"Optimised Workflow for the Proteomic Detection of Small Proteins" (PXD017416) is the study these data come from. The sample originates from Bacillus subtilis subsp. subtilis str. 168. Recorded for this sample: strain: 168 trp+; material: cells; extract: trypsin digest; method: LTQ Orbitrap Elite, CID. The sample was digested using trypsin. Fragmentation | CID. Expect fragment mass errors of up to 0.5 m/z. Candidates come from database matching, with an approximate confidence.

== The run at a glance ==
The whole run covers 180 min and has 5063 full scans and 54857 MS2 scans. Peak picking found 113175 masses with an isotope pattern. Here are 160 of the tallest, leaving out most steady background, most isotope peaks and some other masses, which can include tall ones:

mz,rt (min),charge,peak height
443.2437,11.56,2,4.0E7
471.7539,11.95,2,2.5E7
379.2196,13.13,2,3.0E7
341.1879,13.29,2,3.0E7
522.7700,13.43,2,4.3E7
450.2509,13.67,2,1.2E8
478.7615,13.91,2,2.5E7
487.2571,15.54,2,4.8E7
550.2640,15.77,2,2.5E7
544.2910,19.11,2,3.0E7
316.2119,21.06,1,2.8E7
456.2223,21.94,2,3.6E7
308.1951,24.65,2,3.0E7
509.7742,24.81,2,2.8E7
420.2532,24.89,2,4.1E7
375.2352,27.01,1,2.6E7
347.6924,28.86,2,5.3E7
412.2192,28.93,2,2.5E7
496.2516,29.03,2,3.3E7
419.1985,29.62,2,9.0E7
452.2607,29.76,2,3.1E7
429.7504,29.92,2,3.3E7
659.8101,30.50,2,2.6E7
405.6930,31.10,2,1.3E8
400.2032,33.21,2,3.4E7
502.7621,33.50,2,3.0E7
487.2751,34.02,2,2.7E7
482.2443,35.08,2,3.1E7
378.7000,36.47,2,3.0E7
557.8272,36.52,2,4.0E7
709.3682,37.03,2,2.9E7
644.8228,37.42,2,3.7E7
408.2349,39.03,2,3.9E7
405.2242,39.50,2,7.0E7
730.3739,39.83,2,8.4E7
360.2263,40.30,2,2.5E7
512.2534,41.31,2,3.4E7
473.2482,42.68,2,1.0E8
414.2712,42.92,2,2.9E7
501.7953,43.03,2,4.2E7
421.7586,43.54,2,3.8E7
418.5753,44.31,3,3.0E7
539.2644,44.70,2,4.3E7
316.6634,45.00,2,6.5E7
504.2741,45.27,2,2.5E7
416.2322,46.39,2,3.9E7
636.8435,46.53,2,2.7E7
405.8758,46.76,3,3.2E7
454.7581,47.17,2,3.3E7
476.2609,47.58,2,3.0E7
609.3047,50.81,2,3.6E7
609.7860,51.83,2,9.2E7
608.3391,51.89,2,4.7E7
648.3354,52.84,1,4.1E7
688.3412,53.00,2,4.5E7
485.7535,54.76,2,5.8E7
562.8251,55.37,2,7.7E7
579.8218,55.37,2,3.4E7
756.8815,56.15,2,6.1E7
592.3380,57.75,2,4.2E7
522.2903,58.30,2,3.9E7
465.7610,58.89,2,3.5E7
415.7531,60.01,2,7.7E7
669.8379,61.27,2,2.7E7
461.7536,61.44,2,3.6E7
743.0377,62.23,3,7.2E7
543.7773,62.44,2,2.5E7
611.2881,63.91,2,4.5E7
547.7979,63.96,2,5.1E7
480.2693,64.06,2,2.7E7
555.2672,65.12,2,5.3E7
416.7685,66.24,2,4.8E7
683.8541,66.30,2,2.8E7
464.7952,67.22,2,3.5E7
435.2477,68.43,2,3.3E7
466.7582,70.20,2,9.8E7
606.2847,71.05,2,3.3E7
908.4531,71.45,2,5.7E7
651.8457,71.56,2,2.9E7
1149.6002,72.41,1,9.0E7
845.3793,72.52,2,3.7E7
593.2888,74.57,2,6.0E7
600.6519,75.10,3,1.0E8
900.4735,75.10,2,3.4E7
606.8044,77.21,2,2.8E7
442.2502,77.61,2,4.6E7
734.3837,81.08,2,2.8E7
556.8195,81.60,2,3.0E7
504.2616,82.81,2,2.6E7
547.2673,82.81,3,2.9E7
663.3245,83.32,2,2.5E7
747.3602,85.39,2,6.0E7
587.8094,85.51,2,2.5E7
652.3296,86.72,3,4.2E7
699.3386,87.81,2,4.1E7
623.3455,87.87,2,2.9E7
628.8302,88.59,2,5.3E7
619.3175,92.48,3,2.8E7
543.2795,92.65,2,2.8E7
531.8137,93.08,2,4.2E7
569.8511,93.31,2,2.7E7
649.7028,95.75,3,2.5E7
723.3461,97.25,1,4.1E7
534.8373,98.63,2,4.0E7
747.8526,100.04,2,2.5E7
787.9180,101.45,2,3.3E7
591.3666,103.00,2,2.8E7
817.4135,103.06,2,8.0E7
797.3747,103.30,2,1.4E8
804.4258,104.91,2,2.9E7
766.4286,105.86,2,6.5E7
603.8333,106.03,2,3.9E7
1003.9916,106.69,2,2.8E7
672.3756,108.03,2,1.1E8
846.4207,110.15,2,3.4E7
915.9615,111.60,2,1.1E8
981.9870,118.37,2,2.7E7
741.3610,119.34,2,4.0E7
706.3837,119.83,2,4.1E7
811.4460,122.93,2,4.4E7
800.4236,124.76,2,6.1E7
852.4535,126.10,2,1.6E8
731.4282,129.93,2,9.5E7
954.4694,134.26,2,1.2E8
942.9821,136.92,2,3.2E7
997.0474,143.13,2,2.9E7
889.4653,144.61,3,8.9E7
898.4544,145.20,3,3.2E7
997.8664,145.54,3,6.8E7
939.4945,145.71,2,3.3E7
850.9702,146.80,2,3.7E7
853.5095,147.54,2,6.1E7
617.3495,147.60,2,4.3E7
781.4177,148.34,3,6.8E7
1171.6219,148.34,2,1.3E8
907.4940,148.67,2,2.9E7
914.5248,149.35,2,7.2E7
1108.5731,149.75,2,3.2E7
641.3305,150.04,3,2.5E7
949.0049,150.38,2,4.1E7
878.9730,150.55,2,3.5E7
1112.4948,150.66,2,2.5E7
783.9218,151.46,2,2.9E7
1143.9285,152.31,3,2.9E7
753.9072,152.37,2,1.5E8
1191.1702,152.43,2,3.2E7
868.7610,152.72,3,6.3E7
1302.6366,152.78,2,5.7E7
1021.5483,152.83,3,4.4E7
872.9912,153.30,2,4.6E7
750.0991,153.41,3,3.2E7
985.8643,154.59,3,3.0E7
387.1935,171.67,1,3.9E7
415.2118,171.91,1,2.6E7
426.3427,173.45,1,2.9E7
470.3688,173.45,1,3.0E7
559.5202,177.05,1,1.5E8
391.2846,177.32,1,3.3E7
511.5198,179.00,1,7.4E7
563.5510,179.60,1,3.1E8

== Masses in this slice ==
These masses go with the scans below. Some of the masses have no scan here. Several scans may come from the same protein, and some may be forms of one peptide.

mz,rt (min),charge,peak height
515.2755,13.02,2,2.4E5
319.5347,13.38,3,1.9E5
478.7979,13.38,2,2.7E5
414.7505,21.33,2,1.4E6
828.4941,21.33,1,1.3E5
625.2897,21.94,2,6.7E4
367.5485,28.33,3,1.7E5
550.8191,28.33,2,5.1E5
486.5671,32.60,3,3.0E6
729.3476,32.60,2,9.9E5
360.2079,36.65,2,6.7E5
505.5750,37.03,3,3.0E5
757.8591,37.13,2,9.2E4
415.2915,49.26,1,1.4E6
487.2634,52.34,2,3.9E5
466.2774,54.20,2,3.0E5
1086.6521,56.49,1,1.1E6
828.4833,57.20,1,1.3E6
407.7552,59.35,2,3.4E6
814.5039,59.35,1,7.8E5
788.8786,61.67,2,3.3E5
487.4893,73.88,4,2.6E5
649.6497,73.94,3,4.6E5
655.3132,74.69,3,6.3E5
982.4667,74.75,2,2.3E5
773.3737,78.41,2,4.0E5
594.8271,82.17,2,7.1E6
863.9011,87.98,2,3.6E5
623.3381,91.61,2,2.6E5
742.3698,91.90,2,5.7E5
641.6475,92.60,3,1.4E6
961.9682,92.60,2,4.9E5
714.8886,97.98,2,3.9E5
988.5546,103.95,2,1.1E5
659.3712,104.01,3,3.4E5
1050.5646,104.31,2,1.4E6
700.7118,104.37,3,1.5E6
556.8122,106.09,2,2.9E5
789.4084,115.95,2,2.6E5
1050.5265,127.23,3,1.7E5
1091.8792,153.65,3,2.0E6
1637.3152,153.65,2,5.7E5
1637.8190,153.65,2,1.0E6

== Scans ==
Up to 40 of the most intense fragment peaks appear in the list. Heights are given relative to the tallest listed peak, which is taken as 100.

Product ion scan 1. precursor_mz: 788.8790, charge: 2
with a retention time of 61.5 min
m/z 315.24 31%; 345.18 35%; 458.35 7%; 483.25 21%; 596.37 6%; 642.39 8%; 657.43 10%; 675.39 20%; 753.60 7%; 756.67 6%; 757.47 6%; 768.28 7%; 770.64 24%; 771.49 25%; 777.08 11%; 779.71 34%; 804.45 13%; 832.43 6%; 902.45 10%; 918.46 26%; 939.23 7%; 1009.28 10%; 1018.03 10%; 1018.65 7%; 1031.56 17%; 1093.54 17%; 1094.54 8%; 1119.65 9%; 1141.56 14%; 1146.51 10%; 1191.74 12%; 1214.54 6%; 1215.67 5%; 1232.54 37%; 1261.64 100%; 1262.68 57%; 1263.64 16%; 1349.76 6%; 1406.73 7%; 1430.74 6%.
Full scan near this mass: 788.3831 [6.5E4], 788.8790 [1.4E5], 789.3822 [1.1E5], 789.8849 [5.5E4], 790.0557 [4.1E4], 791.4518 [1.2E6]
Possible identities:
1. (+57.02)-LGGTC(+57.02)LNEGC(+57.02)IPTK, 0.70
Source protein: Dihydrolipoyl dehydrogenase (acoL, O34324), if the peptide is right
Peak annotations: y3 at 345.18, y4 at 458.35, y10^2 at 596.37, b6-17 at 642.39, y6-18 at 657.43, y6 at 675.39, precursor-18^2 at 779.71, y7 at 804.45, b8 at 902.45, y8 at 918.46, y9 at 1031.56, b10 at 1119.65, y10 at 1191.74, b11-18 at 1214.54, b11 at 1232.54, y12 at 1349.76, y13 at 1406.73, b13 at 1430.74

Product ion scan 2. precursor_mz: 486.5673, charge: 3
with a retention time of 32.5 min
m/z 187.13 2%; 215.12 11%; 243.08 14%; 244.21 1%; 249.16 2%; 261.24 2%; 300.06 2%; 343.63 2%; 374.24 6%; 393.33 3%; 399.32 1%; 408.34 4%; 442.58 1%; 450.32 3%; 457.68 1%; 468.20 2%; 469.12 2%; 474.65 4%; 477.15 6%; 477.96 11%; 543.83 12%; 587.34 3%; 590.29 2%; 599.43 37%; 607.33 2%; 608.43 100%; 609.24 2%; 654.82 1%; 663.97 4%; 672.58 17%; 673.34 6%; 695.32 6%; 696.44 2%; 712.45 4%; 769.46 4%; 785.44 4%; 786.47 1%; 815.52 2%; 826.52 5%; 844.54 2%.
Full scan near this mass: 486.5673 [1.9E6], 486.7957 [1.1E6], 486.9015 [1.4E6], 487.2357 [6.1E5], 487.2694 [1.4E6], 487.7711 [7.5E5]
Possible identities:
1. LEEDGVEVHTSSR, 0.99
Source protein: Dihydrolipoyl dehydrogenase (acoL, O34324)
Peak annotations: a2 at 215.12, b2 at 243.08, y6^2 at 343.63, y7^2 at 408.34, y4 at 450.32, y10^2 at 543.83, y5 at 587.34, y11^2 at 608.43, y12^2 at 672.58, y7 at 815.52

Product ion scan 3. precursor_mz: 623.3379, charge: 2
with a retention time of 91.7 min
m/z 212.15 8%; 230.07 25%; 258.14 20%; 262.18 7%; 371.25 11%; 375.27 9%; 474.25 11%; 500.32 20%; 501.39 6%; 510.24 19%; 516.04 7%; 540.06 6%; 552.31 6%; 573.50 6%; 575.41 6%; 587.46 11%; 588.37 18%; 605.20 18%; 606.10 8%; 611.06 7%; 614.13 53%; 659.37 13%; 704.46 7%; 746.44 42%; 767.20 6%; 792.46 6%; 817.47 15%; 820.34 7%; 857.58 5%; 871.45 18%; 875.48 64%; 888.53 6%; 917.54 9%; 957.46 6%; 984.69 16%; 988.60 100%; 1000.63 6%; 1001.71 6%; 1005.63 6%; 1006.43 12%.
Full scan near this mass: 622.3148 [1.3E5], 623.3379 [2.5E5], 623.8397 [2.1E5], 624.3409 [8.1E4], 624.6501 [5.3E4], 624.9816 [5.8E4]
Possible identities:
1. (+57.02)-SLLESANVLDK, 0.65
Source protein: Dihydrolipoyl dehydrogenase (acoL, O34324), if the peptide is right
Peak annotations: a2 at 230.07, b2 at 258.14, y2 at 262.18, b3 at 371.25, y3 at 375.27, y4 at 474.25, b4 at 500.32, b4 isotope at 501.39, b5 at 587.46, y5 at 588.37, precursor-18^2 at 614.13, y6 at 659.37, y7 at 746.44, y8-18 at 857.58, b8 at 871.45, y8 at 875.48, b9 at 984.69, y9 at 988.60

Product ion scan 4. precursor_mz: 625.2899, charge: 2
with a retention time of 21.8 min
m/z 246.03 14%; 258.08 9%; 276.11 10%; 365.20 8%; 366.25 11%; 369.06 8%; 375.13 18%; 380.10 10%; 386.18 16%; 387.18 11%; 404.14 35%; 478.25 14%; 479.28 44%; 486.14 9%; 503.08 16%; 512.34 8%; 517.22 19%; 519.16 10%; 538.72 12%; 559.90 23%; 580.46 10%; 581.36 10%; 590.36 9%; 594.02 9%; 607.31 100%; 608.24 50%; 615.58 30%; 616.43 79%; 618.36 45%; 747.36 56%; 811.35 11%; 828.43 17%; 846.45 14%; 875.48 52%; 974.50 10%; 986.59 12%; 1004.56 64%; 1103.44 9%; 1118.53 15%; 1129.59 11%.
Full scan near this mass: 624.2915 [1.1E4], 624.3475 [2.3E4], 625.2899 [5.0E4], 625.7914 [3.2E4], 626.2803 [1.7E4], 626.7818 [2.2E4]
Possible identities:
1. MNEQETIQEK, 0.99
Source protein: GTPase HflX (hflX, P94478)
Peak annotations: b2 at 246.03, y2-18 at 258.08, y2 at 276.11, y6-18^2 at 365.20, b3 at 375.13, y3-18 at 386.18, y3 at 404.14, b4-17 at 486.14, b4 at 503.08, y4 at 517.22, y9^2 at 559.90, precursor-18^2 at 616.43, y5 at 618.36, y6 at 747.36, b7-18 at 828.43, b7 at 846.45, y7 at 875.48, b8 at 974.50, y8 at 1004.56, b9 at 1103.44, y9 at 1118.53

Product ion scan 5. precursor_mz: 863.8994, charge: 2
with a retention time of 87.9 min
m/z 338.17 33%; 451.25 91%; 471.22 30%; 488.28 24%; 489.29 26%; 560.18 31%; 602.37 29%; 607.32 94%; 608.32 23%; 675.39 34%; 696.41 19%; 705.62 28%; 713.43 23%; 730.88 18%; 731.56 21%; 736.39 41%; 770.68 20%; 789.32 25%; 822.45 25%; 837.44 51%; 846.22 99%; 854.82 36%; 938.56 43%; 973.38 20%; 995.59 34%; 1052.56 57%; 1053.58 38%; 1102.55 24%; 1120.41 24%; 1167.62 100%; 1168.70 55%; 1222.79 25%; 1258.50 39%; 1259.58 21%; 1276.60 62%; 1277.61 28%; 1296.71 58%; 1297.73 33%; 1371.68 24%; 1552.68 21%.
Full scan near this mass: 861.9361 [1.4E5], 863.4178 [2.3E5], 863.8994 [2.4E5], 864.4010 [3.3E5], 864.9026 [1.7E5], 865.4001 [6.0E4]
Possible identities:
1. ADMLEDGGTTEGVLYR, 0.99
Source protein: Putative gamma-glutamylcyclotransferase YkqA (ykqA, P39759)
Peak annotations: y2 at 338.17, y3 at 451.25, y9-18^2 at 489.29, b5 at 560.18, y5 at 607.32, y5 isotope at 608.32, b6 at 675.39, y13-18^2 at 696.41, y13^2 at 705.62, y6 at 736.39, b8 at 789.32, y7 at 837.44, precursor-18^2 at 854.82, y8 at 938.56, b10-18 at 973.38, y9 at 995.59, y10 at 1052.56, y10 isotope at 1053.58, b11-18 at 1102.55, b11 at 1120.41, y11 at 1167.62, y11 isotope at 1168.70, b13-18 at 1258.50, b13-18 isotope at 1259.58, b13 at 1276.60, b13 isotope at 1277.61, y12 at 1296.71, y12 isotope at 1297.73, b14-18 at 1371.68, b15 at 1552.68

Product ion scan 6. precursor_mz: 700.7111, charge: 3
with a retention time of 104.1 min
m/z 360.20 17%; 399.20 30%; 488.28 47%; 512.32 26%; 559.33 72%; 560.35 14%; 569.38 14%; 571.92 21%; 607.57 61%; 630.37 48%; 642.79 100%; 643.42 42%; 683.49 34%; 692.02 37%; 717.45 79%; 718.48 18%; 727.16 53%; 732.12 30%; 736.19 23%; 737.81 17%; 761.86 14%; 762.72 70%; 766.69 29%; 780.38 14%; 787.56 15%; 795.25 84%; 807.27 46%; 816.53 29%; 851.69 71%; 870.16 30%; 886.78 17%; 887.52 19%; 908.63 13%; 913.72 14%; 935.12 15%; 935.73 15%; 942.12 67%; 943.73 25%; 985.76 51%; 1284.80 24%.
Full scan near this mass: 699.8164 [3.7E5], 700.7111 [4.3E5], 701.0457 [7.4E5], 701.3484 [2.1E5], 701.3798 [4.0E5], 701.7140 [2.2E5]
Possible identities:
1. TLAIIGGGPAGYAAAVSAAQQGR, 0.99
Source protein: Dihydrolipoyl dehydrogenase (acoL, O34324)
Peak annotations: y3 at 360.20, b4 at 399.20, y4 at 488.28, b5 at 512.32, y5 at 559.33, y5 isotope at 560.35, b6 at 569.38, b13^2 at 571.92, b14^2 at 607.57, y6 at 630.37, b15^2 at 642.79, b8 at 683.49, y7 at 717.45, y7 isotope at 718.48, b17-18^2 at 727.16, b17^2 at 736.19, y16^2 at 737.81, b18-18^2 at 762.72, y17^2 at 766.69, b9 at 780.38, y18^2 at 795.25, b19^2 at 807.27, y8 at 816.53, y19^2 at 851.69, y9 at 887.52, y21^2 at 943.73, b15 at 1284.80

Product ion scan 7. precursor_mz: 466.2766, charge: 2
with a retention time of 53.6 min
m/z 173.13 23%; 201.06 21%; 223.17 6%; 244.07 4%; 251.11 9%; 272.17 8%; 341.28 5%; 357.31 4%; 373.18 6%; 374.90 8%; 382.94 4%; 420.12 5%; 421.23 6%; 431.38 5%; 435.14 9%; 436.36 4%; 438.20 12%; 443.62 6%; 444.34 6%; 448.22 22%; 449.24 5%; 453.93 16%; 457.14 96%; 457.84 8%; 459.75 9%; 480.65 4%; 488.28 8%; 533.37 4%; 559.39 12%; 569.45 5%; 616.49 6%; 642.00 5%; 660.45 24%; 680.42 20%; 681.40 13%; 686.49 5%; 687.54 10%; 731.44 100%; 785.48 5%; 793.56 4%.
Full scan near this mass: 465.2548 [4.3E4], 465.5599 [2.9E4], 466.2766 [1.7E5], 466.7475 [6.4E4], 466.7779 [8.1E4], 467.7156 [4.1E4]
Possible identities:
1. SLATAIEVK, 0.99
Source protein: GTPase HflX (hflX, P94478)
Peak annotations: a2 at 173.13, b2 at 201.06, b3 at 272.17, b4 at 373.18, b5 at 444.34, precursor-18^2 at 457.14, y4 at 488.28, y5 at 559.39, y6 at 660.45, b7 at 686.49, y7 at 731.44, b8 at 785.48

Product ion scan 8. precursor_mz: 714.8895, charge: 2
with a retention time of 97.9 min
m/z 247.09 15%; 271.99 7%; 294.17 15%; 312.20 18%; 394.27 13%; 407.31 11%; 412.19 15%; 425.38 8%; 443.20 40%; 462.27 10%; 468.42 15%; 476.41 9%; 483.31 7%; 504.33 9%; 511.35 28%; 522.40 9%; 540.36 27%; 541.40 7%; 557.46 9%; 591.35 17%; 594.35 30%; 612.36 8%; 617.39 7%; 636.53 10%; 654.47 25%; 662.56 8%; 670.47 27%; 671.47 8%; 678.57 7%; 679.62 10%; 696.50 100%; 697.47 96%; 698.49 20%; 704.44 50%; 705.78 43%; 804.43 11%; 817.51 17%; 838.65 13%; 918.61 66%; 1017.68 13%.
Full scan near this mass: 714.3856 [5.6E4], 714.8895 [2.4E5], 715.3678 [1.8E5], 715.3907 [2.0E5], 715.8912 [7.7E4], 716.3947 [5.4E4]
Possible identities:
1. (+26.02)-LGSQVTIIETADR, 0.80
Source protein: Dihydrolipoyl dehydrogenase (acoL, O34324), if the peptide is right
Peak annotations: b4-18 at 394.27, b4 at 412.19, y4 at 462.27, a5 at 483.31, b5 at 511.35, y5 at 591.35, b6-18 at 594.35, b6 at 612.36, y12-18^2 at 636.53, y6 at 704.44, precursor-18^2 at 705.78, y7 at 817.51, b8 at 838.65, y8 at 918.61, y9 at 1017.68

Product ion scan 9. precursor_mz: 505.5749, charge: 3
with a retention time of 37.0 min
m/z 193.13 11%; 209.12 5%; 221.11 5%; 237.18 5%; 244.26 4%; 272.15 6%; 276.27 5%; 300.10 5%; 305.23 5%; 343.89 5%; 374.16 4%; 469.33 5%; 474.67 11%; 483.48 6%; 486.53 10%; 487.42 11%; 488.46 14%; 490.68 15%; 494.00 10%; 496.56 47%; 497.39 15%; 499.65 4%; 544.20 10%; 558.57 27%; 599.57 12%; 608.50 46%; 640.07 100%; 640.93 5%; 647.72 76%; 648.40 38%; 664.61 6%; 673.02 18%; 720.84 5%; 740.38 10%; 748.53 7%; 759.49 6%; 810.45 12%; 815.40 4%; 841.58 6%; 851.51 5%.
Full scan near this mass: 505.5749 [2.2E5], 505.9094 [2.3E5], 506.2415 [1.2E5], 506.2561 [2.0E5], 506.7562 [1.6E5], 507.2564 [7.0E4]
Possible identities:
1. (+57.02)-LEEDGVEVHTSSR, 0.30
Source protein: Dihydrolipoyl dehydrogenase (acoL, O34324), if the peptide is right
Peak annotations: y2-18 at 244.26, a2 at 272.15, b2 at 300.10, y6^2 at 343.89, y9^2 at 486.53, precursor-18^3 at 499.65, b4 at 544.20, y11^2 at 608.50, y12^2 at 673.02, y7 at 815.40

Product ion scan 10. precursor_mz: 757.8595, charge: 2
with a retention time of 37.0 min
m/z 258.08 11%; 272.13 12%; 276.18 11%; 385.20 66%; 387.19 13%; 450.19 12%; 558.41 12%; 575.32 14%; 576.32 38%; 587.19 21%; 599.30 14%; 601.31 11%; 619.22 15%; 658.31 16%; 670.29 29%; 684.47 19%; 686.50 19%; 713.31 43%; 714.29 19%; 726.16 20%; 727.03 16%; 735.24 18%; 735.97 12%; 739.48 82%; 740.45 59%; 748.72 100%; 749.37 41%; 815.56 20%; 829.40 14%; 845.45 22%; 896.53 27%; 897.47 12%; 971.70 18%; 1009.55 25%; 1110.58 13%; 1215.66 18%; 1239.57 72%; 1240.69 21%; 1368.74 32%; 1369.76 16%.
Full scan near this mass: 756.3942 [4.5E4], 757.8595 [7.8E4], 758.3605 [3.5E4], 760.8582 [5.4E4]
Possible identities:
1. (+57.02)-LEEDGVEVHTSSR, 0.65
Source protein: Dihydrolipoyl dehydrogenase (acoL, O34324), if the peptide is right
Peak annotations: a2 at 272.13, b5 at 601.31, y6 at 686.50, precursor-18^2 at 748.72, y7 at 815.56, b7 at 829.40, y8-18 at 896.53, y8-18 isotope at 897.47, y9 at 971.70, y11 at 1215.66

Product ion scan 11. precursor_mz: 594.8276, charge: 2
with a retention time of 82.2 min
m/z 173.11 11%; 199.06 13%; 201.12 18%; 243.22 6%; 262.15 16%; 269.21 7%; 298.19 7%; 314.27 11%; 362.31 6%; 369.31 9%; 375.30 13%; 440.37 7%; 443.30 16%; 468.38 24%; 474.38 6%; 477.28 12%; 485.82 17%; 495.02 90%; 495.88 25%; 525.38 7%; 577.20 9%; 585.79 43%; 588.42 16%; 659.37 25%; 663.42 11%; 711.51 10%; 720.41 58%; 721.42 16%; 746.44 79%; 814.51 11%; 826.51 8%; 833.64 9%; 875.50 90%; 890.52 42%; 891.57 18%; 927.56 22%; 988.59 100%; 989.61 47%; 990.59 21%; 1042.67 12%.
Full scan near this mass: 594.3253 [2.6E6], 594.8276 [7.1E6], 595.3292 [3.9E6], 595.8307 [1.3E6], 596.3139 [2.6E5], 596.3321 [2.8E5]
Possible identities:
1. SLLESANVLDK, 0.99
Source protein: Dihydrolipoyl dehydrogenase (acoL, O34324)
Peak annotations: a2 at 173.11, b2 at 201.12, y2 at 262.15, b3 at 314.27, y3 at 375.30, b4 at 443.30, y4 at 474.38, y9-18^2 at 485.82, y9^2 at 495.02, precursor-18^2 at 585.79, y5 at 588.42, y6 at 659.37, y7 at 746.44, b8 at 814.51, y8 at 875.50, b9 at 927.56, y9 at 988.59, y9 isotope at 989.61, b10 at 1042.67

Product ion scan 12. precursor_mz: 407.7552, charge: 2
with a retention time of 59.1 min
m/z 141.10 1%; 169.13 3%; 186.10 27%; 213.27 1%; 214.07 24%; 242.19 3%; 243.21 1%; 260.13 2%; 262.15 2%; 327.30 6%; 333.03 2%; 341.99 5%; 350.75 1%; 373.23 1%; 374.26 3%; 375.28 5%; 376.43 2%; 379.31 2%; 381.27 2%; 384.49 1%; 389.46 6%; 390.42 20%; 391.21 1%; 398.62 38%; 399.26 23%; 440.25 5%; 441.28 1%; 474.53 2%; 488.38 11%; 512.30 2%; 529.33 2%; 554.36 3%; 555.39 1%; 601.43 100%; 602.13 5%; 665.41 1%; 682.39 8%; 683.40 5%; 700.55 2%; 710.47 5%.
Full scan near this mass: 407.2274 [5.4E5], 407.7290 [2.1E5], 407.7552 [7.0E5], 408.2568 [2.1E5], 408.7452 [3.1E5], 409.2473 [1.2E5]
Possible identities:
1. NVLLIDK, 0.98
Source protein: Dihydrolipoyl dehydrogenase (acoL, O34324)
Peak annotations: a2 at 186.10, b2 at 214.07, y2 at 262.15, b3 at 327.30, y3 at 375.28, precursor-18^2 at 398.62, b4 at 440.25, b4 isotope at 441.28, y4 at 488.38, y5 at 601.43, y6-18 at 682.39

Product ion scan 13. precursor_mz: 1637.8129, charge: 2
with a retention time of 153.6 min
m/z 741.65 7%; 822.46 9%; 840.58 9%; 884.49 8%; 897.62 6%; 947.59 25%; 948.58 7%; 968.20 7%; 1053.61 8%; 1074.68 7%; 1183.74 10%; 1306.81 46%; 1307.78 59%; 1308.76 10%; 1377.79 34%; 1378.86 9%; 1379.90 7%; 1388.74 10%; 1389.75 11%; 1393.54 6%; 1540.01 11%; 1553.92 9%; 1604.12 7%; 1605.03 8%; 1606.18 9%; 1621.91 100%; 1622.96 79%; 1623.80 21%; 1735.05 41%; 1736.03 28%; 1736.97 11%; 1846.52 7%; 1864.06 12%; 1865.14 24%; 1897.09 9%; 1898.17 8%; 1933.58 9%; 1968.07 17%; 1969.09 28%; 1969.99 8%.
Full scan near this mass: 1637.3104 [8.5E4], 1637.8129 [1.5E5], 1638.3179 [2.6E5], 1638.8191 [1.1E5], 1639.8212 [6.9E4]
Possible identities:
1. EADQVLIASGSEPIELPFAPFDGEWILDSK at M+1, 0.30
2. EADQVLIASGSEPIELPFAPFDGEWIIDSK at M+1, 0.30
These differ only by I and L, which have the same mass.
Source protein: Dihydrolipoyl dehydrogenase (acoL, O34324), if the peptide is right
Peak annotations (best match): a7 at 741.65, b8-18 at 822.46, b8 at 840.58, y8 at 947.59, y8 isotope at 948.58, b11-18 at 1053.61, b12-17 at 1183.74, y11 at 1306.81, y12 at 1377.79, y12 isotope at 1378.86, b15 at 1540.01, y14 at 1621.91, y14 isotope at 1622.96, y15 at 1735.05, y15 isotope at 1736.03, y16 at 1864.06, b18 at 1897.09, b18 isotope at 1898.17, b19 at 1968.07

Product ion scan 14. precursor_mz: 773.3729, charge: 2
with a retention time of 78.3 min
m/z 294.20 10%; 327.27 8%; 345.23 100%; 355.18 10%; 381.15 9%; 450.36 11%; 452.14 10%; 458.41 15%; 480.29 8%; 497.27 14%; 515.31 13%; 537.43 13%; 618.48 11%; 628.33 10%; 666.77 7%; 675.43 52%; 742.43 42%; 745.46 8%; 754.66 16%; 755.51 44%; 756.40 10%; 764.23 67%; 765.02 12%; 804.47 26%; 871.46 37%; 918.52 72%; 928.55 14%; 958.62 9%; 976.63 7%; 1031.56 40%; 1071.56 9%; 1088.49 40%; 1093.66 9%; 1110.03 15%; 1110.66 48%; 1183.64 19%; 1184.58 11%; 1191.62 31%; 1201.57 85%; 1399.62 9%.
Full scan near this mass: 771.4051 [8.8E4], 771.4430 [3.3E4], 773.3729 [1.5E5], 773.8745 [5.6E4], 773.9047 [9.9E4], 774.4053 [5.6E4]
Possible identities:
1. (+26.02)-LGGTC(+57.02)LNEGC(+57.02)IPTK, 0.90
Source protein: Dihydrolipoyl dehydrogenase (acoL, O34324)
Peak annotations: y3 at 345.23, b4 at 355.18, y4 at 458.41, b5-18 at 497.27, b5 at 515.31, y5 at 618.48, b6 at 628.33, y6 at 675.43, b7 at 742.43, precursor-18^2 at 764.23, y7 at 804.47, b8 at 871.46, y8 at 918.52, b9 at 928.55, y9 at 1031.56, b10-17 at 1071.56, b10 at 1088.49, b11-18 at 1183.64, y10 at 1191.62, b11 at 1201.57, b13 at 1399.62

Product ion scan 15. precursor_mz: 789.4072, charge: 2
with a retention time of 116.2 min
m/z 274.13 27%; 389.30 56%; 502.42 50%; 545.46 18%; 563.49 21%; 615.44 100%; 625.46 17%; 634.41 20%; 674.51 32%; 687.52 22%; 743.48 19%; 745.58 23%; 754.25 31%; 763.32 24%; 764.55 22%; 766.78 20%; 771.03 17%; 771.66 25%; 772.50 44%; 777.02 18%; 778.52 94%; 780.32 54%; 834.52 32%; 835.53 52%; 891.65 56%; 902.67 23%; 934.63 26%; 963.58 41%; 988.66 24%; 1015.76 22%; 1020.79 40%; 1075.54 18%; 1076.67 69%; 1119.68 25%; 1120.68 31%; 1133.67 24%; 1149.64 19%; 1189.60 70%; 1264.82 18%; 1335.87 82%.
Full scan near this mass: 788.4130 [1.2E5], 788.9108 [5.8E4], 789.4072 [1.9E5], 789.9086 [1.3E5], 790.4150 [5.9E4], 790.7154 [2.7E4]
Possible identities:
1. IEADEELYLIDVR, 0.99
Source protein: Putative sulfurtransferase YtwF (ytwF, O32072)
Peak annotations: y3 at 389.30, y4 at 502.42, y5 at 615.44, b6 at 687.52, y6 at 778.52, precursor-18^2 at 780.32, y7 at 891.65, b8 at 963.58, y8 at 1020.79, b9 at 1076.67, y9 at 1149.64, b10 at 1189.60, y10 at 1264.82, y11 at 1335.87

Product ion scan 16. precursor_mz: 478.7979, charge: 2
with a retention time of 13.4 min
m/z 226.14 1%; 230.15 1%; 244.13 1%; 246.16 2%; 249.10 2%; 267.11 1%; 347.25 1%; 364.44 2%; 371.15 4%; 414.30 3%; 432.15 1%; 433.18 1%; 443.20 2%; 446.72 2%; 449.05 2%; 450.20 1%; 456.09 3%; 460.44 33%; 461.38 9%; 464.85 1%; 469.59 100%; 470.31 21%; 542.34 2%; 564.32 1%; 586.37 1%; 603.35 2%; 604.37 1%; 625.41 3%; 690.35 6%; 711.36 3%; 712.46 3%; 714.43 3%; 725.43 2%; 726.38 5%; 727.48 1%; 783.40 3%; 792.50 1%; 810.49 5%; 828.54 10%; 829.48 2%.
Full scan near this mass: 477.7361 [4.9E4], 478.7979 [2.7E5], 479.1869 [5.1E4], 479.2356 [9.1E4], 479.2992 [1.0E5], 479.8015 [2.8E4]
Possible identities:
1. KNQIQVVK, 0.98
Source protein: Dihydrolipoyl dehydrogenase (acoL, O34324)
Peak annotations: b3 at 371.15, precursor-18^2 at 469.59, b6 at 711.36, y6 at 714.43, b7 at 810.49, y7 at 828.54, y7 isotope at 829.48

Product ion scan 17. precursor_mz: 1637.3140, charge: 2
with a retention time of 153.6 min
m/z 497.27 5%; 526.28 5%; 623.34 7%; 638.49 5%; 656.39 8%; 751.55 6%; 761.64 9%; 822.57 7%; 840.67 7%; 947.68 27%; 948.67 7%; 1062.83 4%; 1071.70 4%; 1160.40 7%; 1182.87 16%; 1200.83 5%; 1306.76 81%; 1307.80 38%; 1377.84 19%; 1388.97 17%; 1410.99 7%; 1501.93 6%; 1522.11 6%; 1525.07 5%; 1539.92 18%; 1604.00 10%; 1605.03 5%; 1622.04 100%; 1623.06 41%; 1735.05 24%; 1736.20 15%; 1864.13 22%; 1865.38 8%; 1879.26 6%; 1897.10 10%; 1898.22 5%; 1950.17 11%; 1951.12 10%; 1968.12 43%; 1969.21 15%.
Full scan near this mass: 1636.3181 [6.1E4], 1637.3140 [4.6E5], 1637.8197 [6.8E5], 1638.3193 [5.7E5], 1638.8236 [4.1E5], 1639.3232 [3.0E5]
Possible identities:
1. EADQVLIASGSEPIELPFAPFDGEWILDSK, 0.45
2. EADQVLIASGSEPIELPFAPFDGEWIIDSK, 0.45
These differ only by I and L, which have the same mass.
Source protein: Dihydrolipoyl dehydrogenase (acoL, O34324)
Peak annotations (best match): b5-17 at 526.28, b6-18 at 638.49, b6 at 656.39, b7-18 at 751.55, y6 at 761.64, b8-18 at 822.57, b8 at 840.67, y8 at 947.68, y8 isotope at 948.67, y9 at 1062.83, b11 at 1071.70, b12-18 at 1182.87, b12 at 1200.83, y11 at 1306.76, y11 isotope at 1307.80, y12 at 1377.84, b14 at 1410.99, y13 at 1525.07, b15 at 1539.92, y14-18 at 1604.00, y14-18 isotope at 1605.03, y14 at 1622.04, y14 isotope at 1623.06, y15 at 1735.05, y15 isotope at 1736.20, y16 at 1864.13, b18-18 at 1879.26, b18 at 1897.10, b18 isotope at 1898.22, b19-18 at 1950.17, b19 at 1968.12, b19 isotope at 1969.21

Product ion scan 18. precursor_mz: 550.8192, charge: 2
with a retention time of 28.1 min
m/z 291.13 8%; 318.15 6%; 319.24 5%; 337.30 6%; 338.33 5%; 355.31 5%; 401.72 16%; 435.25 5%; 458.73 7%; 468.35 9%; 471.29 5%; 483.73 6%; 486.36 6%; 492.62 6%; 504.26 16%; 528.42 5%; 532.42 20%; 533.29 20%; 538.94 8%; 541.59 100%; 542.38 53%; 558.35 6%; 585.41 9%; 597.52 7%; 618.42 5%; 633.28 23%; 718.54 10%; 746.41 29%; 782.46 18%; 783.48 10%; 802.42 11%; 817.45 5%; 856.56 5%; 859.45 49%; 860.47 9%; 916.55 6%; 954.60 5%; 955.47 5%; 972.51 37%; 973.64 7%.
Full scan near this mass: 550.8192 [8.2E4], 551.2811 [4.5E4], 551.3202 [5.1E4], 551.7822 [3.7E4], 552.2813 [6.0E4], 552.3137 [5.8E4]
Possible identities:
1. KLLIEGENGK, 0.99
Source protein: Dihydrolipoyl dehydrogenase (acoL, O34324)
Peak annotations: y3 at 318.15, b3-18 at 337.30, b3 at 355.31, b4 at 468.35, y5-18 at 486.36, y5 at 504.26, precursor-18^2 at 541.59, b5 at 597.52, y6 at 633.28, y7 at 746.41, b7 at 783.48, y8 at 859.45, y8 isotope at 860.47, y9 at 972.51, y9 isotope at 973.64

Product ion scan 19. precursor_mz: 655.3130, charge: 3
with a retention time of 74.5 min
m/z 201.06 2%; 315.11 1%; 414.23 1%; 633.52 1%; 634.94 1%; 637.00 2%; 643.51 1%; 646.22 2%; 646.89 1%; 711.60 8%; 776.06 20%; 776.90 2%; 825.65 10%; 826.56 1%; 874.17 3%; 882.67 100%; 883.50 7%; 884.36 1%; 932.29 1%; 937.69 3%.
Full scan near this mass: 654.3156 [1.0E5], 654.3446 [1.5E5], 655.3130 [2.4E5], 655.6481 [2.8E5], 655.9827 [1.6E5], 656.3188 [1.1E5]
Possible identities:
1. TVNVEGGMMAWEGETKPK, 0.90
Source protein: Putative sulfurtransferase YtwF (ytwF, O32072)
Peak annotations: y13^2 at 711.60, y14^2 at 776.06, y15^2 at 825.65, y16-17^2 at 874.17, y16^2 at 882.67

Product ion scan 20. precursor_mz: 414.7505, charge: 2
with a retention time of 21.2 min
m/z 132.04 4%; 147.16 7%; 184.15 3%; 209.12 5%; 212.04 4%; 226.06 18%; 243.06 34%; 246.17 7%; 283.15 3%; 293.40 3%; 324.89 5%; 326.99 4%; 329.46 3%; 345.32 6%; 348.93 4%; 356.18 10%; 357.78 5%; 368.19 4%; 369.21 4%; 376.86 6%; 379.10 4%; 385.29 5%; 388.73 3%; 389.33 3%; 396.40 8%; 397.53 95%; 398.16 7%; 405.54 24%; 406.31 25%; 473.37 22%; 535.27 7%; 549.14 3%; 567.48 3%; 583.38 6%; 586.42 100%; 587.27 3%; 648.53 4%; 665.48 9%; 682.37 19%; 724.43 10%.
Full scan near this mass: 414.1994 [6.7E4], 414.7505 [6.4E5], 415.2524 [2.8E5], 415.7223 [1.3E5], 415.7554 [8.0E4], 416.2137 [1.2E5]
Against scan 16, this peptide measures about 128.09 Da lighter. Shifted by that mass: that scan's b3 to 243.06 (b2 here), b6 to 583.38 (b5 here), b7 to 682.37 (b6 here), y6 to 586.42 (y5 here).
Possible identities:
1. NQIQVVK, 0.99
Source protein: Dihydrolipoyl dehydrogenase (acoL, O34324)
Peak annotations: y1 at 147.16, b2-17 at 226.06, b2 at 243.06, y2 at 246.17, y3 at 345.32, b3 at 356.18, y6^2 at 357.78, precursor-18^2 at 405.54, y4 at 473.37, b5 at 583.38, y5 at 586.42, y5 isotope at 587.27, b6-17 at 665.48, b6 at 682.37

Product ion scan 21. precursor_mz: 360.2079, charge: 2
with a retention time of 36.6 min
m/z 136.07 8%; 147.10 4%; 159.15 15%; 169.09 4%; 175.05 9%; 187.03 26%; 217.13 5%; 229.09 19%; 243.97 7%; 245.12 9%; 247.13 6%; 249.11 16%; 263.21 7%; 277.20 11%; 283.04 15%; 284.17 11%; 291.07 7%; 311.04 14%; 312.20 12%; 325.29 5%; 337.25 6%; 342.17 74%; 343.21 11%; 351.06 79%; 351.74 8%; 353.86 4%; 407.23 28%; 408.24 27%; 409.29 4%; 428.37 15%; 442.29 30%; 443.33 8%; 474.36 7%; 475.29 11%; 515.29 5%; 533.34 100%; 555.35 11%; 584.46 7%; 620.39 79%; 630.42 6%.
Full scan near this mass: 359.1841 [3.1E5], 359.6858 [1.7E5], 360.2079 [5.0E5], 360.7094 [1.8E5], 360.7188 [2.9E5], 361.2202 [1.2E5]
Possible identities: unknown

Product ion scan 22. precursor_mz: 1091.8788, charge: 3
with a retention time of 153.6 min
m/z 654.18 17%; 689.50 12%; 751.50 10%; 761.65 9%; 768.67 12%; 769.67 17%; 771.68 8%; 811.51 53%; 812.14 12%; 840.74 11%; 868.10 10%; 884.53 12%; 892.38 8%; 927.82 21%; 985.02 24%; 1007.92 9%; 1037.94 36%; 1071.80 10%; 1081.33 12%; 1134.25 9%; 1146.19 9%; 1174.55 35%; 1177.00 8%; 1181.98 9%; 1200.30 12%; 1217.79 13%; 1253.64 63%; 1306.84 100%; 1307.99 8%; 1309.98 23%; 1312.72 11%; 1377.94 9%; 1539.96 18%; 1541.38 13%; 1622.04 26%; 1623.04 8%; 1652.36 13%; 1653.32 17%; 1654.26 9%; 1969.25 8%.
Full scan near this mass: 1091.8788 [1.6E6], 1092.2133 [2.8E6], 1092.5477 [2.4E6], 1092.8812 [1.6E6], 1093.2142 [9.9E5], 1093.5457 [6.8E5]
Possible identities:
1. EADQVLIASGSEPIELPFAPFDGEWILDSK, 0.45
2. EADQVLIASGSEPIELPFAPFDGEWIIDSK, 0.45
These differ only by I and L, which have the same mass.
Source protein: Dihydrolipoyl dehydrogenase (acoL, O34324)
Peak annotations (best match): y11^2 at 654.18, y12^2 at 689.50, y6 at 761.65, b7 at 769.67, y14^2 at 811.51, b8 at 840.74, y15^2 at 868.10, b9 at 927.82, y18^2 at 1037.94, b11 at 1071.80, y21^2 at 1174.55, y22^2 at 1217.79, y11 at 1306.84, y11 isotope at 1307.99, y24^2 at 1309.98, y12 at 1377.94, b15 at 1539.96, y14 at 1622.04, y14 isotope at 1623.04

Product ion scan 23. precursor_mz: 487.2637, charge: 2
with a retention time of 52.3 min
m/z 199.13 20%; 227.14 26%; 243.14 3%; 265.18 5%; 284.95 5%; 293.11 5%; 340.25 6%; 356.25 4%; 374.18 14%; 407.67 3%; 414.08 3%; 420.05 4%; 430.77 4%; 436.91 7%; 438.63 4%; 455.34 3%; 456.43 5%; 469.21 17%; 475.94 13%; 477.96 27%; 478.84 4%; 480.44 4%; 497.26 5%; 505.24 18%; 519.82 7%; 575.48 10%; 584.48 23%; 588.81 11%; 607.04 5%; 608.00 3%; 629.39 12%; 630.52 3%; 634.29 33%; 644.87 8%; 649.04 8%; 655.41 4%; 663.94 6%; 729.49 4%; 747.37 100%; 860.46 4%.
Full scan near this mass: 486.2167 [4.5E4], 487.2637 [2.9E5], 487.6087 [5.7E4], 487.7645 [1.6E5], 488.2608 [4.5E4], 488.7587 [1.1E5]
Possible identities:
1. LLIEGEN(+0.98)GK, 0.95
Source protein: Dihydrolipoyl dehydrogenase (acoL, O34324)
Peak annotations: a2 at 199.13, b2 at 227.14, b3 at 340.25, y7^2 at 374.18, y8^2 at 430.77, b4 at 469.21, y5 at 505.24, y6 at 634.29, b6 at 655.41, y7 at 747.37, y8 at 860.46

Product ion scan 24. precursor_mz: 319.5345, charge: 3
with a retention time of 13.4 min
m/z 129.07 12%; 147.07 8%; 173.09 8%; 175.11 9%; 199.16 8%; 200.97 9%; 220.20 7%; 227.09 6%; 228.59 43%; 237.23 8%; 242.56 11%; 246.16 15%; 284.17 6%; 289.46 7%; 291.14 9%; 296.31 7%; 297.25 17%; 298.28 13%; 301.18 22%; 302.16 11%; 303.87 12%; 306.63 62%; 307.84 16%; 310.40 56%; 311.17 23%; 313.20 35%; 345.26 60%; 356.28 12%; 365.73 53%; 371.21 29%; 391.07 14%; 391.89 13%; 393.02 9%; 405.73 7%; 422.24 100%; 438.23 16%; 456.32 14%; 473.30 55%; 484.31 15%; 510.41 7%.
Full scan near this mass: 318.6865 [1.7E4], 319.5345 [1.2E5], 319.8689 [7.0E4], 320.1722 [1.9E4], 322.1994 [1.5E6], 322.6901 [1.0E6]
Against scan 20, this peptide measures about 128.10 Da heavier. Shared peaks include scan 20's y1, y2, y3 and y4. Moved by the same mass: that scan's b2 to 371.21 (b3 here), b3 to 484.31 (b4 here).
Possible identities:
1. KNQIQVVK, 0.99
Source protein: Dihydrolipoyl dehydrogenase (acoL, O34324)
Peak annotations: y1-18 at 129.07, y1 at 147.07, y3^2 at 173.09, y4^2 at 237.23, b4^2 at 242.56, y2 at 246.16, b5^2 at 306.63, y3 at 345.26, b6^2 at 356.28, b3 at 371.21, y4-17 or a4 at 456.32, y4 at 473.30, b4 at 484.31

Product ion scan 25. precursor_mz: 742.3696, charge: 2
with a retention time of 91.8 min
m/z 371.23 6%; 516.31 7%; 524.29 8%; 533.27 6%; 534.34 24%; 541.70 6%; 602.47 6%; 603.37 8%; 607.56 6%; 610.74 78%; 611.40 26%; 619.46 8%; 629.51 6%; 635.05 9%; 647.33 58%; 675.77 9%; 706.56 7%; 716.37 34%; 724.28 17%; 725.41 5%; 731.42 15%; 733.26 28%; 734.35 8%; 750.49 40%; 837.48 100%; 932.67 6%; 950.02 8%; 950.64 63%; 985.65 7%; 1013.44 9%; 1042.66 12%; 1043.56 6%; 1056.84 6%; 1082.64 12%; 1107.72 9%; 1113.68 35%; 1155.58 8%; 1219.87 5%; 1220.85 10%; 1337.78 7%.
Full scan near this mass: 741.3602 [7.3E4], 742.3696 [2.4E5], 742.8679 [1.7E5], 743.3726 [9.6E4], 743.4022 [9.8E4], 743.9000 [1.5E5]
Possible identities:
1. GAELYLSPEFTEK, 0.99
Source protein: Putative gamma-glutamylcyclotransferase YkqA (ykqA, P39759)
Peak annotations: b4 at 371.23, b5-18 at 516.31, y4 at 524.29, b5 at 534.34, a6 at 619.46, b6-18 at 629.51, b6 at 647.33, a7 at 706.56, b7-18 at 716.37, y6 at 750.49, y7 at 837.48, y8 at 950.64, b10 at 1107.72, y9 at 1113.68

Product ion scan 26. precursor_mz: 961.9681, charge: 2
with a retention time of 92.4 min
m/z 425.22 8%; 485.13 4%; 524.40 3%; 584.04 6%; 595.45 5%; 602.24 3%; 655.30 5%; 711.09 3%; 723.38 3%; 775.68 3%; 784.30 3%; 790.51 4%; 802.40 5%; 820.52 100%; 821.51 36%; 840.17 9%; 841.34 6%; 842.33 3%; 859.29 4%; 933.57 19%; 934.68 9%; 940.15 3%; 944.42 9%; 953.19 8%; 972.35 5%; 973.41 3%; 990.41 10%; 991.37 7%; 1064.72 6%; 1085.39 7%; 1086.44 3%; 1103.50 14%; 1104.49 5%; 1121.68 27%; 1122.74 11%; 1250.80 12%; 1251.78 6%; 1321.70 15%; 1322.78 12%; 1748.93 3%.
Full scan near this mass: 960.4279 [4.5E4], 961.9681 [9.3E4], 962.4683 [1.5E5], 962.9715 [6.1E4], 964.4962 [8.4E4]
Possible identities:
1. EDEEVAEGMIPQAVHIR, 0.99
Source protein: Putative sulfurtransferase YtwF (ytwF, O32072)
Peak annotations: y3 at 425.22, b4-18 at 485.13, y4 at 524.40, y5 at 595.45, b5 at 602.24, b6-18 at 655.30, y13^2 at 711.09, y6 at 723.38, y14^2 at 775.68, b7-18 at 784.30, b7 at 802.40, y7 at 820.52, y7 isotope at 821.51, y15^2 at 840.17, b8 at 859.29, y8 at 933.57, y8 isotope at 934.68, precursor-18^2 at 953.19, b9-18 at 972.35, b9 at 990.41, b9 isotope at 991.37, y9 at 1064.72, b10-18 at 1085.39, b10-18 isotope at 1086.44, b10 at 1103.50, b10 isotope at 1104.49, y10 at 1121.68, y10 isotope at 1122.74, y11 at 1250.80, y11 isotope at 1251.78, y12 at 1321.70, y12 isotope at 1322.78, b16 at 1748.93

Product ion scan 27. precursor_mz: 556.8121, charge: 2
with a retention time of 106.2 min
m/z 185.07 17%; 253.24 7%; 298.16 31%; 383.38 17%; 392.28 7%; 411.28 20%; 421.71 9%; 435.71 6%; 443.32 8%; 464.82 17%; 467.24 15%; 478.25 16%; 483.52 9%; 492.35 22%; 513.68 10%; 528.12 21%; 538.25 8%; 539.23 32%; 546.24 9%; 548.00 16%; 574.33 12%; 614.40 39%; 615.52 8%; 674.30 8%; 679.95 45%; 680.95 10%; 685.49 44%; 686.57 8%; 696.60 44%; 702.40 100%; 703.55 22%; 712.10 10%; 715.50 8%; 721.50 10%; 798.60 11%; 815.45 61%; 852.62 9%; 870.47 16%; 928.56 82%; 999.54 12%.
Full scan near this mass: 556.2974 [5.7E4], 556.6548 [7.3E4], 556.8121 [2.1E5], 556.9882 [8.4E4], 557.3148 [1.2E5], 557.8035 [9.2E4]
Possible identities:
1. IALIYFMNK, 0.99
Source protein: Putative gamma-glutamylcyclotransferase YkqA (ykqA, P39759)
Peak annotations: b2 at 185.07, b3 at 298.16, y3 at 392.28, b4 at 411.28, y7^2 at 464.82, y4 at 539.23, precursor-18^2 at 548.00, b5 at 574.33, y5 at 702.40, y5 isotope at 703.55, b6 at 721.50, y6 at 815.45, y7 at 928.56, y8 at 999.54

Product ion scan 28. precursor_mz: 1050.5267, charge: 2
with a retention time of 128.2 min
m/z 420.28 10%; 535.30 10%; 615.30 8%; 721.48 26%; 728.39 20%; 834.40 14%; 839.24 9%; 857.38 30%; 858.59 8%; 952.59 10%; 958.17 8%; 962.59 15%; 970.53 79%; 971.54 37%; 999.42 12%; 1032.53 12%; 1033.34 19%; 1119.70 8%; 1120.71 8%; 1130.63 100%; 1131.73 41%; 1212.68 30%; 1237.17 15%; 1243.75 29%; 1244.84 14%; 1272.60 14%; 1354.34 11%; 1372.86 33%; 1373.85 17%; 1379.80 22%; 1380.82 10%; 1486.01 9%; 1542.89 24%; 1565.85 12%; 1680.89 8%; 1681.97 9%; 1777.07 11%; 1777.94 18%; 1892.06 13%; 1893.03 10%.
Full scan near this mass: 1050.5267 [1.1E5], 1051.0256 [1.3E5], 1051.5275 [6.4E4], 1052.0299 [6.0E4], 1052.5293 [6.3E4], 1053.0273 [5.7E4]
Possible identities:
1. HADSFGIELPAGAISVDWSK, 0.99
Source protein: Dihydrolipoyl dehydrogenase (acoL, O34324)
Peak annotations: y3 at 420.28, y4 at 535.30, b6 at 615.30, y6 at 721.48, b7 at 728.39, y7 at 834.40, b8 at 857.38, b9-18 at 952.59, y9 at 962.59, b9 at 970.53, b9 isotope at 971.54, b11-18 at 1120.71, y11 at 1130.63, y11 isotope at 1131.73, y12 at 1243.75, y12 isotope at 1244.84, y13 at 1372.86, y13 isotope at 1373.85, b14 at 1379.80, b14 isotope at 1380.82, y14 at 1486.01, y15 at 1542.89, b16 at 1565.85, b17 at 1680.89, b17 isotope at 1681.97, y17 at 1777.07, y18 at 1892.06, y18 isotope at 1893.03

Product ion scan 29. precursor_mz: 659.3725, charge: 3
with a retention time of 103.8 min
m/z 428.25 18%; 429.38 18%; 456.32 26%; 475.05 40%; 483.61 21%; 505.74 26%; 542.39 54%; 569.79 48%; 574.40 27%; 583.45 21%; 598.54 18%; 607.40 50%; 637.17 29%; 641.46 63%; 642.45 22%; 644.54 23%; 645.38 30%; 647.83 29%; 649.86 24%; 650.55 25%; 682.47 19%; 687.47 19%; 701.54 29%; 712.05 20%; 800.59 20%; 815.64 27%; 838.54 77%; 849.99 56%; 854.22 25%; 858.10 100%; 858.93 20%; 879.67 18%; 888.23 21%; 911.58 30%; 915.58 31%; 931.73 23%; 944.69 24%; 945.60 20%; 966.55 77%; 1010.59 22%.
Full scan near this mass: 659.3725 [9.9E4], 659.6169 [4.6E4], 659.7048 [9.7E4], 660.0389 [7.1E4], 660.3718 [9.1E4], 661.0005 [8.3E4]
Possible identities:
1. KQQVVSQLVQGVQYLMK, 0.99
Source protein: Dihydrolipoyl dehydrogenase (acoL, O34324)
Peak annotations: b8^2 or a4 at 456.32, b9^2 at 505.74, b10^2 at 569.79, b5 at 583.45, b11^2 at 598.54, b12^2 at 647.83, y5 at 682.47, b13^2 at 712.05, y7 at 838.54, b15^2 at 849.99, b8 at 911.58, b16^2 at 915.58, y8 at 966.55, b9 at 1010.59

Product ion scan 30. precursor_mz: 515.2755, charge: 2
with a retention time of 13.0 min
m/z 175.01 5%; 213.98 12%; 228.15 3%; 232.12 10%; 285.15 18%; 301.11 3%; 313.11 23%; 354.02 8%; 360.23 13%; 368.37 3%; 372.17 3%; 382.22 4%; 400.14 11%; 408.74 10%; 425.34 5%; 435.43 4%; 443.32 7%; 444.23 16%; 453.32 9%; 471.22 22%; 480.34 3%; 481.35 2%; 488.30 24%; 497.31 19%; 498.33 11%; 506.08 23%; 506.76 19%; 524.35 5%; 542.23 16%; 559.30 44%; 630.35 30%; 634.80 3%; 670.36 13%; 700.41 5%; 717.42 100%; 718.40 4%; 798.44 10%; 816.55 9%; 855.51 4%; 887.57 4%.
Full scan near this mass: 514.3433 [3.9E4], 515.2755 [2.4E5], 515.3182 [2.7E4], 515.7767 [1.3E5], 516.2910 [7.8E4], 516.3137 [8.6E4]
Compared with scan 6, this peptide measures about 1070.58 Da lighter. Shared peaks include scan 6's y3, y4, y5, y6, y7, y8 and y9. Moved by the same mass, divided by the ion's charge: scan 6's b15 to 213.98 (b3 here), y21^2 to 408.74 (y8^2 here).
Possible identities:
1. AAAVSAAQQGR, 0.99
Source protein: Dihydrolipoyl dehydrogenase (acoL, O34324)
Peak annotations: y1 at 175.01, b3 at 213.98, y2 at 232.12, a4 at 285.15, b4 at 313.11, y3 at 360.23, a5 at 372.17, b5-18 at 382.22, b5 at 400.14, y8^2 at 408.74, y9-18^2 at 435.43, a6 at 443.32, y9^2 at 444.23, b6-18 at 453.32, b6 at 471.22, y4 at 488.30, precursor-18^2 at 506.08, b7-18 at 524.35, b7 or y5-17 at 542.23, y5 at 559.30, y6 at 630.35, b8 at 670.36, y7-17 at 700.41, y7 at 717.42, y7 isotope at 718.40, b9 at 798.44, y8 at 816.55, b10 at 855.51, y9 at 887.57

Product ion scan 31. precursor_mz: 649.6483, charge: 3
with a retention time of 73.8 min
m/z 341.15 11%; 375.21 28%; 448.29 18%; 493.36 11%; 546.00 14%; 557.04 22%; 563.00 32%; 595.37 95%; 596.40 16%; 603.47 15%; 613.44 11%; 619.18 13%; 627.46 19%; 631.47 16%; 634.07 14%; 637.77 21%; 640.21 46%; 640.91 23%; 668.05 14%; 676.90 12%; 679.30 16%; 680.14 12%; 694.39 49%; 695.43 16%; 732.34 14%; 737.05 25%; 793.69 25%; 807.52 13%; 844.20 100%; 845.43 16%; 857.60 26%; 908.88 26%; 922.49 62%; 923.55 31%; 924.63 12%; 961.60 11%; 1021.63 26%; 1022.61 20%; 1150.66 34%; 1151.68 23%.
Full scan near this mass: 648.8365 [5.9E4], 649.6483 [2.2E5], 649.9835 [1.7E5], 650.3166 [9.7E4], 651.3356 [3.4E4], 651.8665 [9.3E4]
Possible identities:
1. METLDKDKEYVFIC(+57.02)R, 0.99
Source protein: Putative sulfurtransferase YtwF (ytwF, O32072)
Peak annotations: y3 at 448.29, b9^2 at 546.00, y13^3 at 563.00, y4 at 595.37, y4 isotope at 596.40, b10^2 at 627.46, b11-18^2 at 668.05, b11^2 at 676.90, y10^2 at 679.30, y5 at 694.39, y5 isotope at 695.43, y11^2 at 737.05, y12^2 at 793.69, y13^2 at 844.20, y6 at 857.60, y14^2 at 908.88, b8 at 961.60

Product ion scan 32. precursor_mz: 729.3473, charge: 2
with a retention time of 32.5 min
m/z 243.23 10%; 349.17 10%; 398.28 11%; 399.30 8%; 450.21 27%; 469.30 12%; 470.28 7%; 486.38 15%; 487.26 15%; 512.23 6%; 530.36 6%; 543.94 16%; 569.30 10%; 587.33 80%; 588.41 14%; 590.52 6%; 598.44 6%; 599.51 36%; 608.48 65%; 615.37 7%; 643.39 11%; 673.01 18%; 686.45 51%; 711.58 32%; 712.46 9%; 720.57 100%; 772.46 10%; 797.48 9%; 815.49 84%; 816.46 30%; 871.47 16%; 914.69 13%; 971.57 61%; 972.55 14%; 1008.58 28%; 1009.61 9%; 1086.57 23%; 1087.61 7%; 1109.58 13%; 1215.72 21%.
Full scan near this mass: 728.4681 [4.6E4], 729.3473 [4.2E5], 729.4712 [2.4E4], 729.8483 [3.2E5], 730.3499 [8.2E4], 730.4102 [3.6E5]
Same neutral mass as scan 2, at another charge and at about the same time. Recurring here: that scan's b2, y4, y5, y7, y10^2, y11^2 and y12^2.
Possible identities:
1. LEEDGVEVHTSSR, 0.99
Source protein: Dihydrolipoyl dehydrogenase (acoL, O34324)
Peak annotations: b2 at 243.23, y3 at 349.17, y4 at 450.21, b4-18 at 469.30, y9^2 at 486.38, b4 at 487.26, y10^2 at 543.94, y5-18 at 569.30, y5 at 587.33, y5 isotope at 588.41, y11^2 at 608.48, a6 at 615.37, b6 at 643.39, y12^2 at 673.01, y6 at 686.45, precursor-18^2 at 720.57, b7 at 772.46, y7-18 at 797.48, y7 at 815.49, y7 isotope at 816.46, b8 at 871.47, y8 at 914.69, y9 at 971.57, y9 isotope at 972.55, b9 at 1008.58, b9 isotope at 1009.61, y10 at 1086.57, y10 isotope at 1087.61, b10 at 1109.58, y11 at 1215.72

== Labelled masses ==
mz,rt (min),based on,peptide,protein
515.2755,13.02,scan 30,AAAVSAAQQGR,acoL
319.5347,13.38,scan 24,KNQIQVVK,acoL
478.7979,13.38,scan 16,KNQIQVVK,acoL
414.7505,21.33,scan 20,NQIQVVK,acoL
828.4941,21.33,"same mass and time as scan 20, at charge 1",NQIQVVK,acoL
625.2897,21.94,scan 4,MNEQETIQEK,hflX
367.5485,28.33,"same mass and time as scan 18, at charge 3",KLLIEGENGK,acoL
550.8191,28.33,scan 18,KLLIEGENGK,acoL
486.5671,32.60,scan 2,LEEDGVEVHTSSR,acoL
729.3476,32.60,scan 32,LEEDGVEVHTSSR,acoL
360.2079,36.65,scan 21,not assigned,-
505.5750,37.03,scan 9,(+57.02)-LEEDGVEVHTSSR (only a guess),"acoL, if the peptide is right"
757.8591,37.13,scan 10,(+57.02)-LEEDGVEVHTSSR (uncertain),"acoL, if the peptide is right"
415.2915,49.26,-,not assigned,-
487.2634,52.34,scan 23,LLIEGEN(+0.98)GK,acoL
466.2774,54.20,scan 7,SLATAIEVK,hflX
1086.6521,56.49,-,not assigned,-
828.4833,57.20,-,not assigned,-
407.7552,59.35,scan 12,NVLLIDK,acoL
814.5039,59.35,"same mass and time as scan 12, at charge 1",NVLLIDK,acoL
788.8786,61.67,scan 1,(+57.02)-LGGTC(+57.02)LNEGC(+57.02)IPTK (uncertain),"acoL, if the peptide is right"
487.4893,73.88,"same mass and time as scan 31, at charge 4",METLDKDKEYVFIC(+57.02)R,ytwF
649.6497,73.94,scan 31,METLDKDKEYVFIC(+57.02)R,ytwF
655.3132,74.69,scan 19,TVNVEGGMMAWEGETKPK,ytwF
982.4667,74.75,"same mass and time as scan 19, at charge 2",TVNVEGGMMAWEGETKPK,ytwF
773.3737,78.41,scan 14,(+26.02)-LGGTC(+57.02)LNEGC(+57.02)IPTK,acoL
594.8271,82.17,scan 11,SLLESANVLDK,acoL
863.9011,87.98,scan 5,ADMLEDGGTTEGVLYR,ykqA
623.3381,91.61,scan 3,(+57.02)-SLLESANVLDK (uncertain),"acoL, if the peptide is right"
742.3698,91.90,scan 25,GAELYLSPEFTEK,ykqA
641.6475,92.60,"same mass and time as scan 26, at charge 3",EDEEVAEGMIPQAVHIR,ytwF
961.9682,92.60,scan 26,EDEEVAEGMIPQAVHIR,ytwF
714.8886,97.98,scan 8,(+26.02)-LGSQVTIIETADR (uncertain),"acoL, if the peptide is right"
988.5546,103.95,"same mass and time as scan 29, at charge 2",KQQVVSQLVQGVQYLMK,acoL
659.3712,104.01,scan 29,KQQVVSQLVQGVQYLMK,acoL
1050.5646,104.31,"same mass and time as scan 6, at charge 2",TLAIIGGGPAGYAAAVSAAQQGR,acoL
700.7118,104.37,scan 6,TLAIIGGGPAGYAAAVSAAQQGR,acoL
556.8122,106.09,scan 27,IALIYFMNK,ykqA
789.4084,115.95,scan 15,IEADEELYLIDVR,ytwF
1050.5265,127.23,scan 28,HADSFGIELPAGAISVDWSK,acoL
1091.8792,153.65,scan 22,EADQVLIASGSEPIELPFAPFDGEWILDSK (I or L uncertain),acoL
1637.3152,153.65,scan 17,EADQVLIASGSEPIELPFAPFDGEWILDSK (I or L uncertain),acoL
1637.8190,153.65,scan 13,EADQVLIASGSEPIELPFAPFDGEWILDSK at M+1 (only a guess),"acoL, if the peptide is right"

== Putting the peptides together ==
- Scans 2, 6, 11, 12, 14, 16, 17, 18, 20, 22, 23, 24, 28, 29, 30 and 32: 13 peptides of Dihydrolipoyl dehydrogenase (acoL, O34324). These scans cover residues 2-31, 34-58, 61-80, 85-109, 119-128, 132-161 and 221-233 of its 458 residues. Scans 1, 3, 8, 9, 10 and 13 may belong here too.
- Scans 4 and 7: 2 peptides of GTPase HflX (hflX, P94478). These scans cover residues 1-10 and 94-102 of its 420 residues.
- Scans 5, 25 and 27: 3 peptides of Putative gamma-glutamylcyclotransferase YkqA (ykqA, P39759). These scans cover residues 93-101, 177-192 and 254-266 of its 277 residues.
- Scans 15, 19, 26 and 31: 4 peptides of Putative sulfurtransferase YtwF (ytwF, O32072). These scans cover residues 15-44, 52-66 and 85-102 of its 103 residues.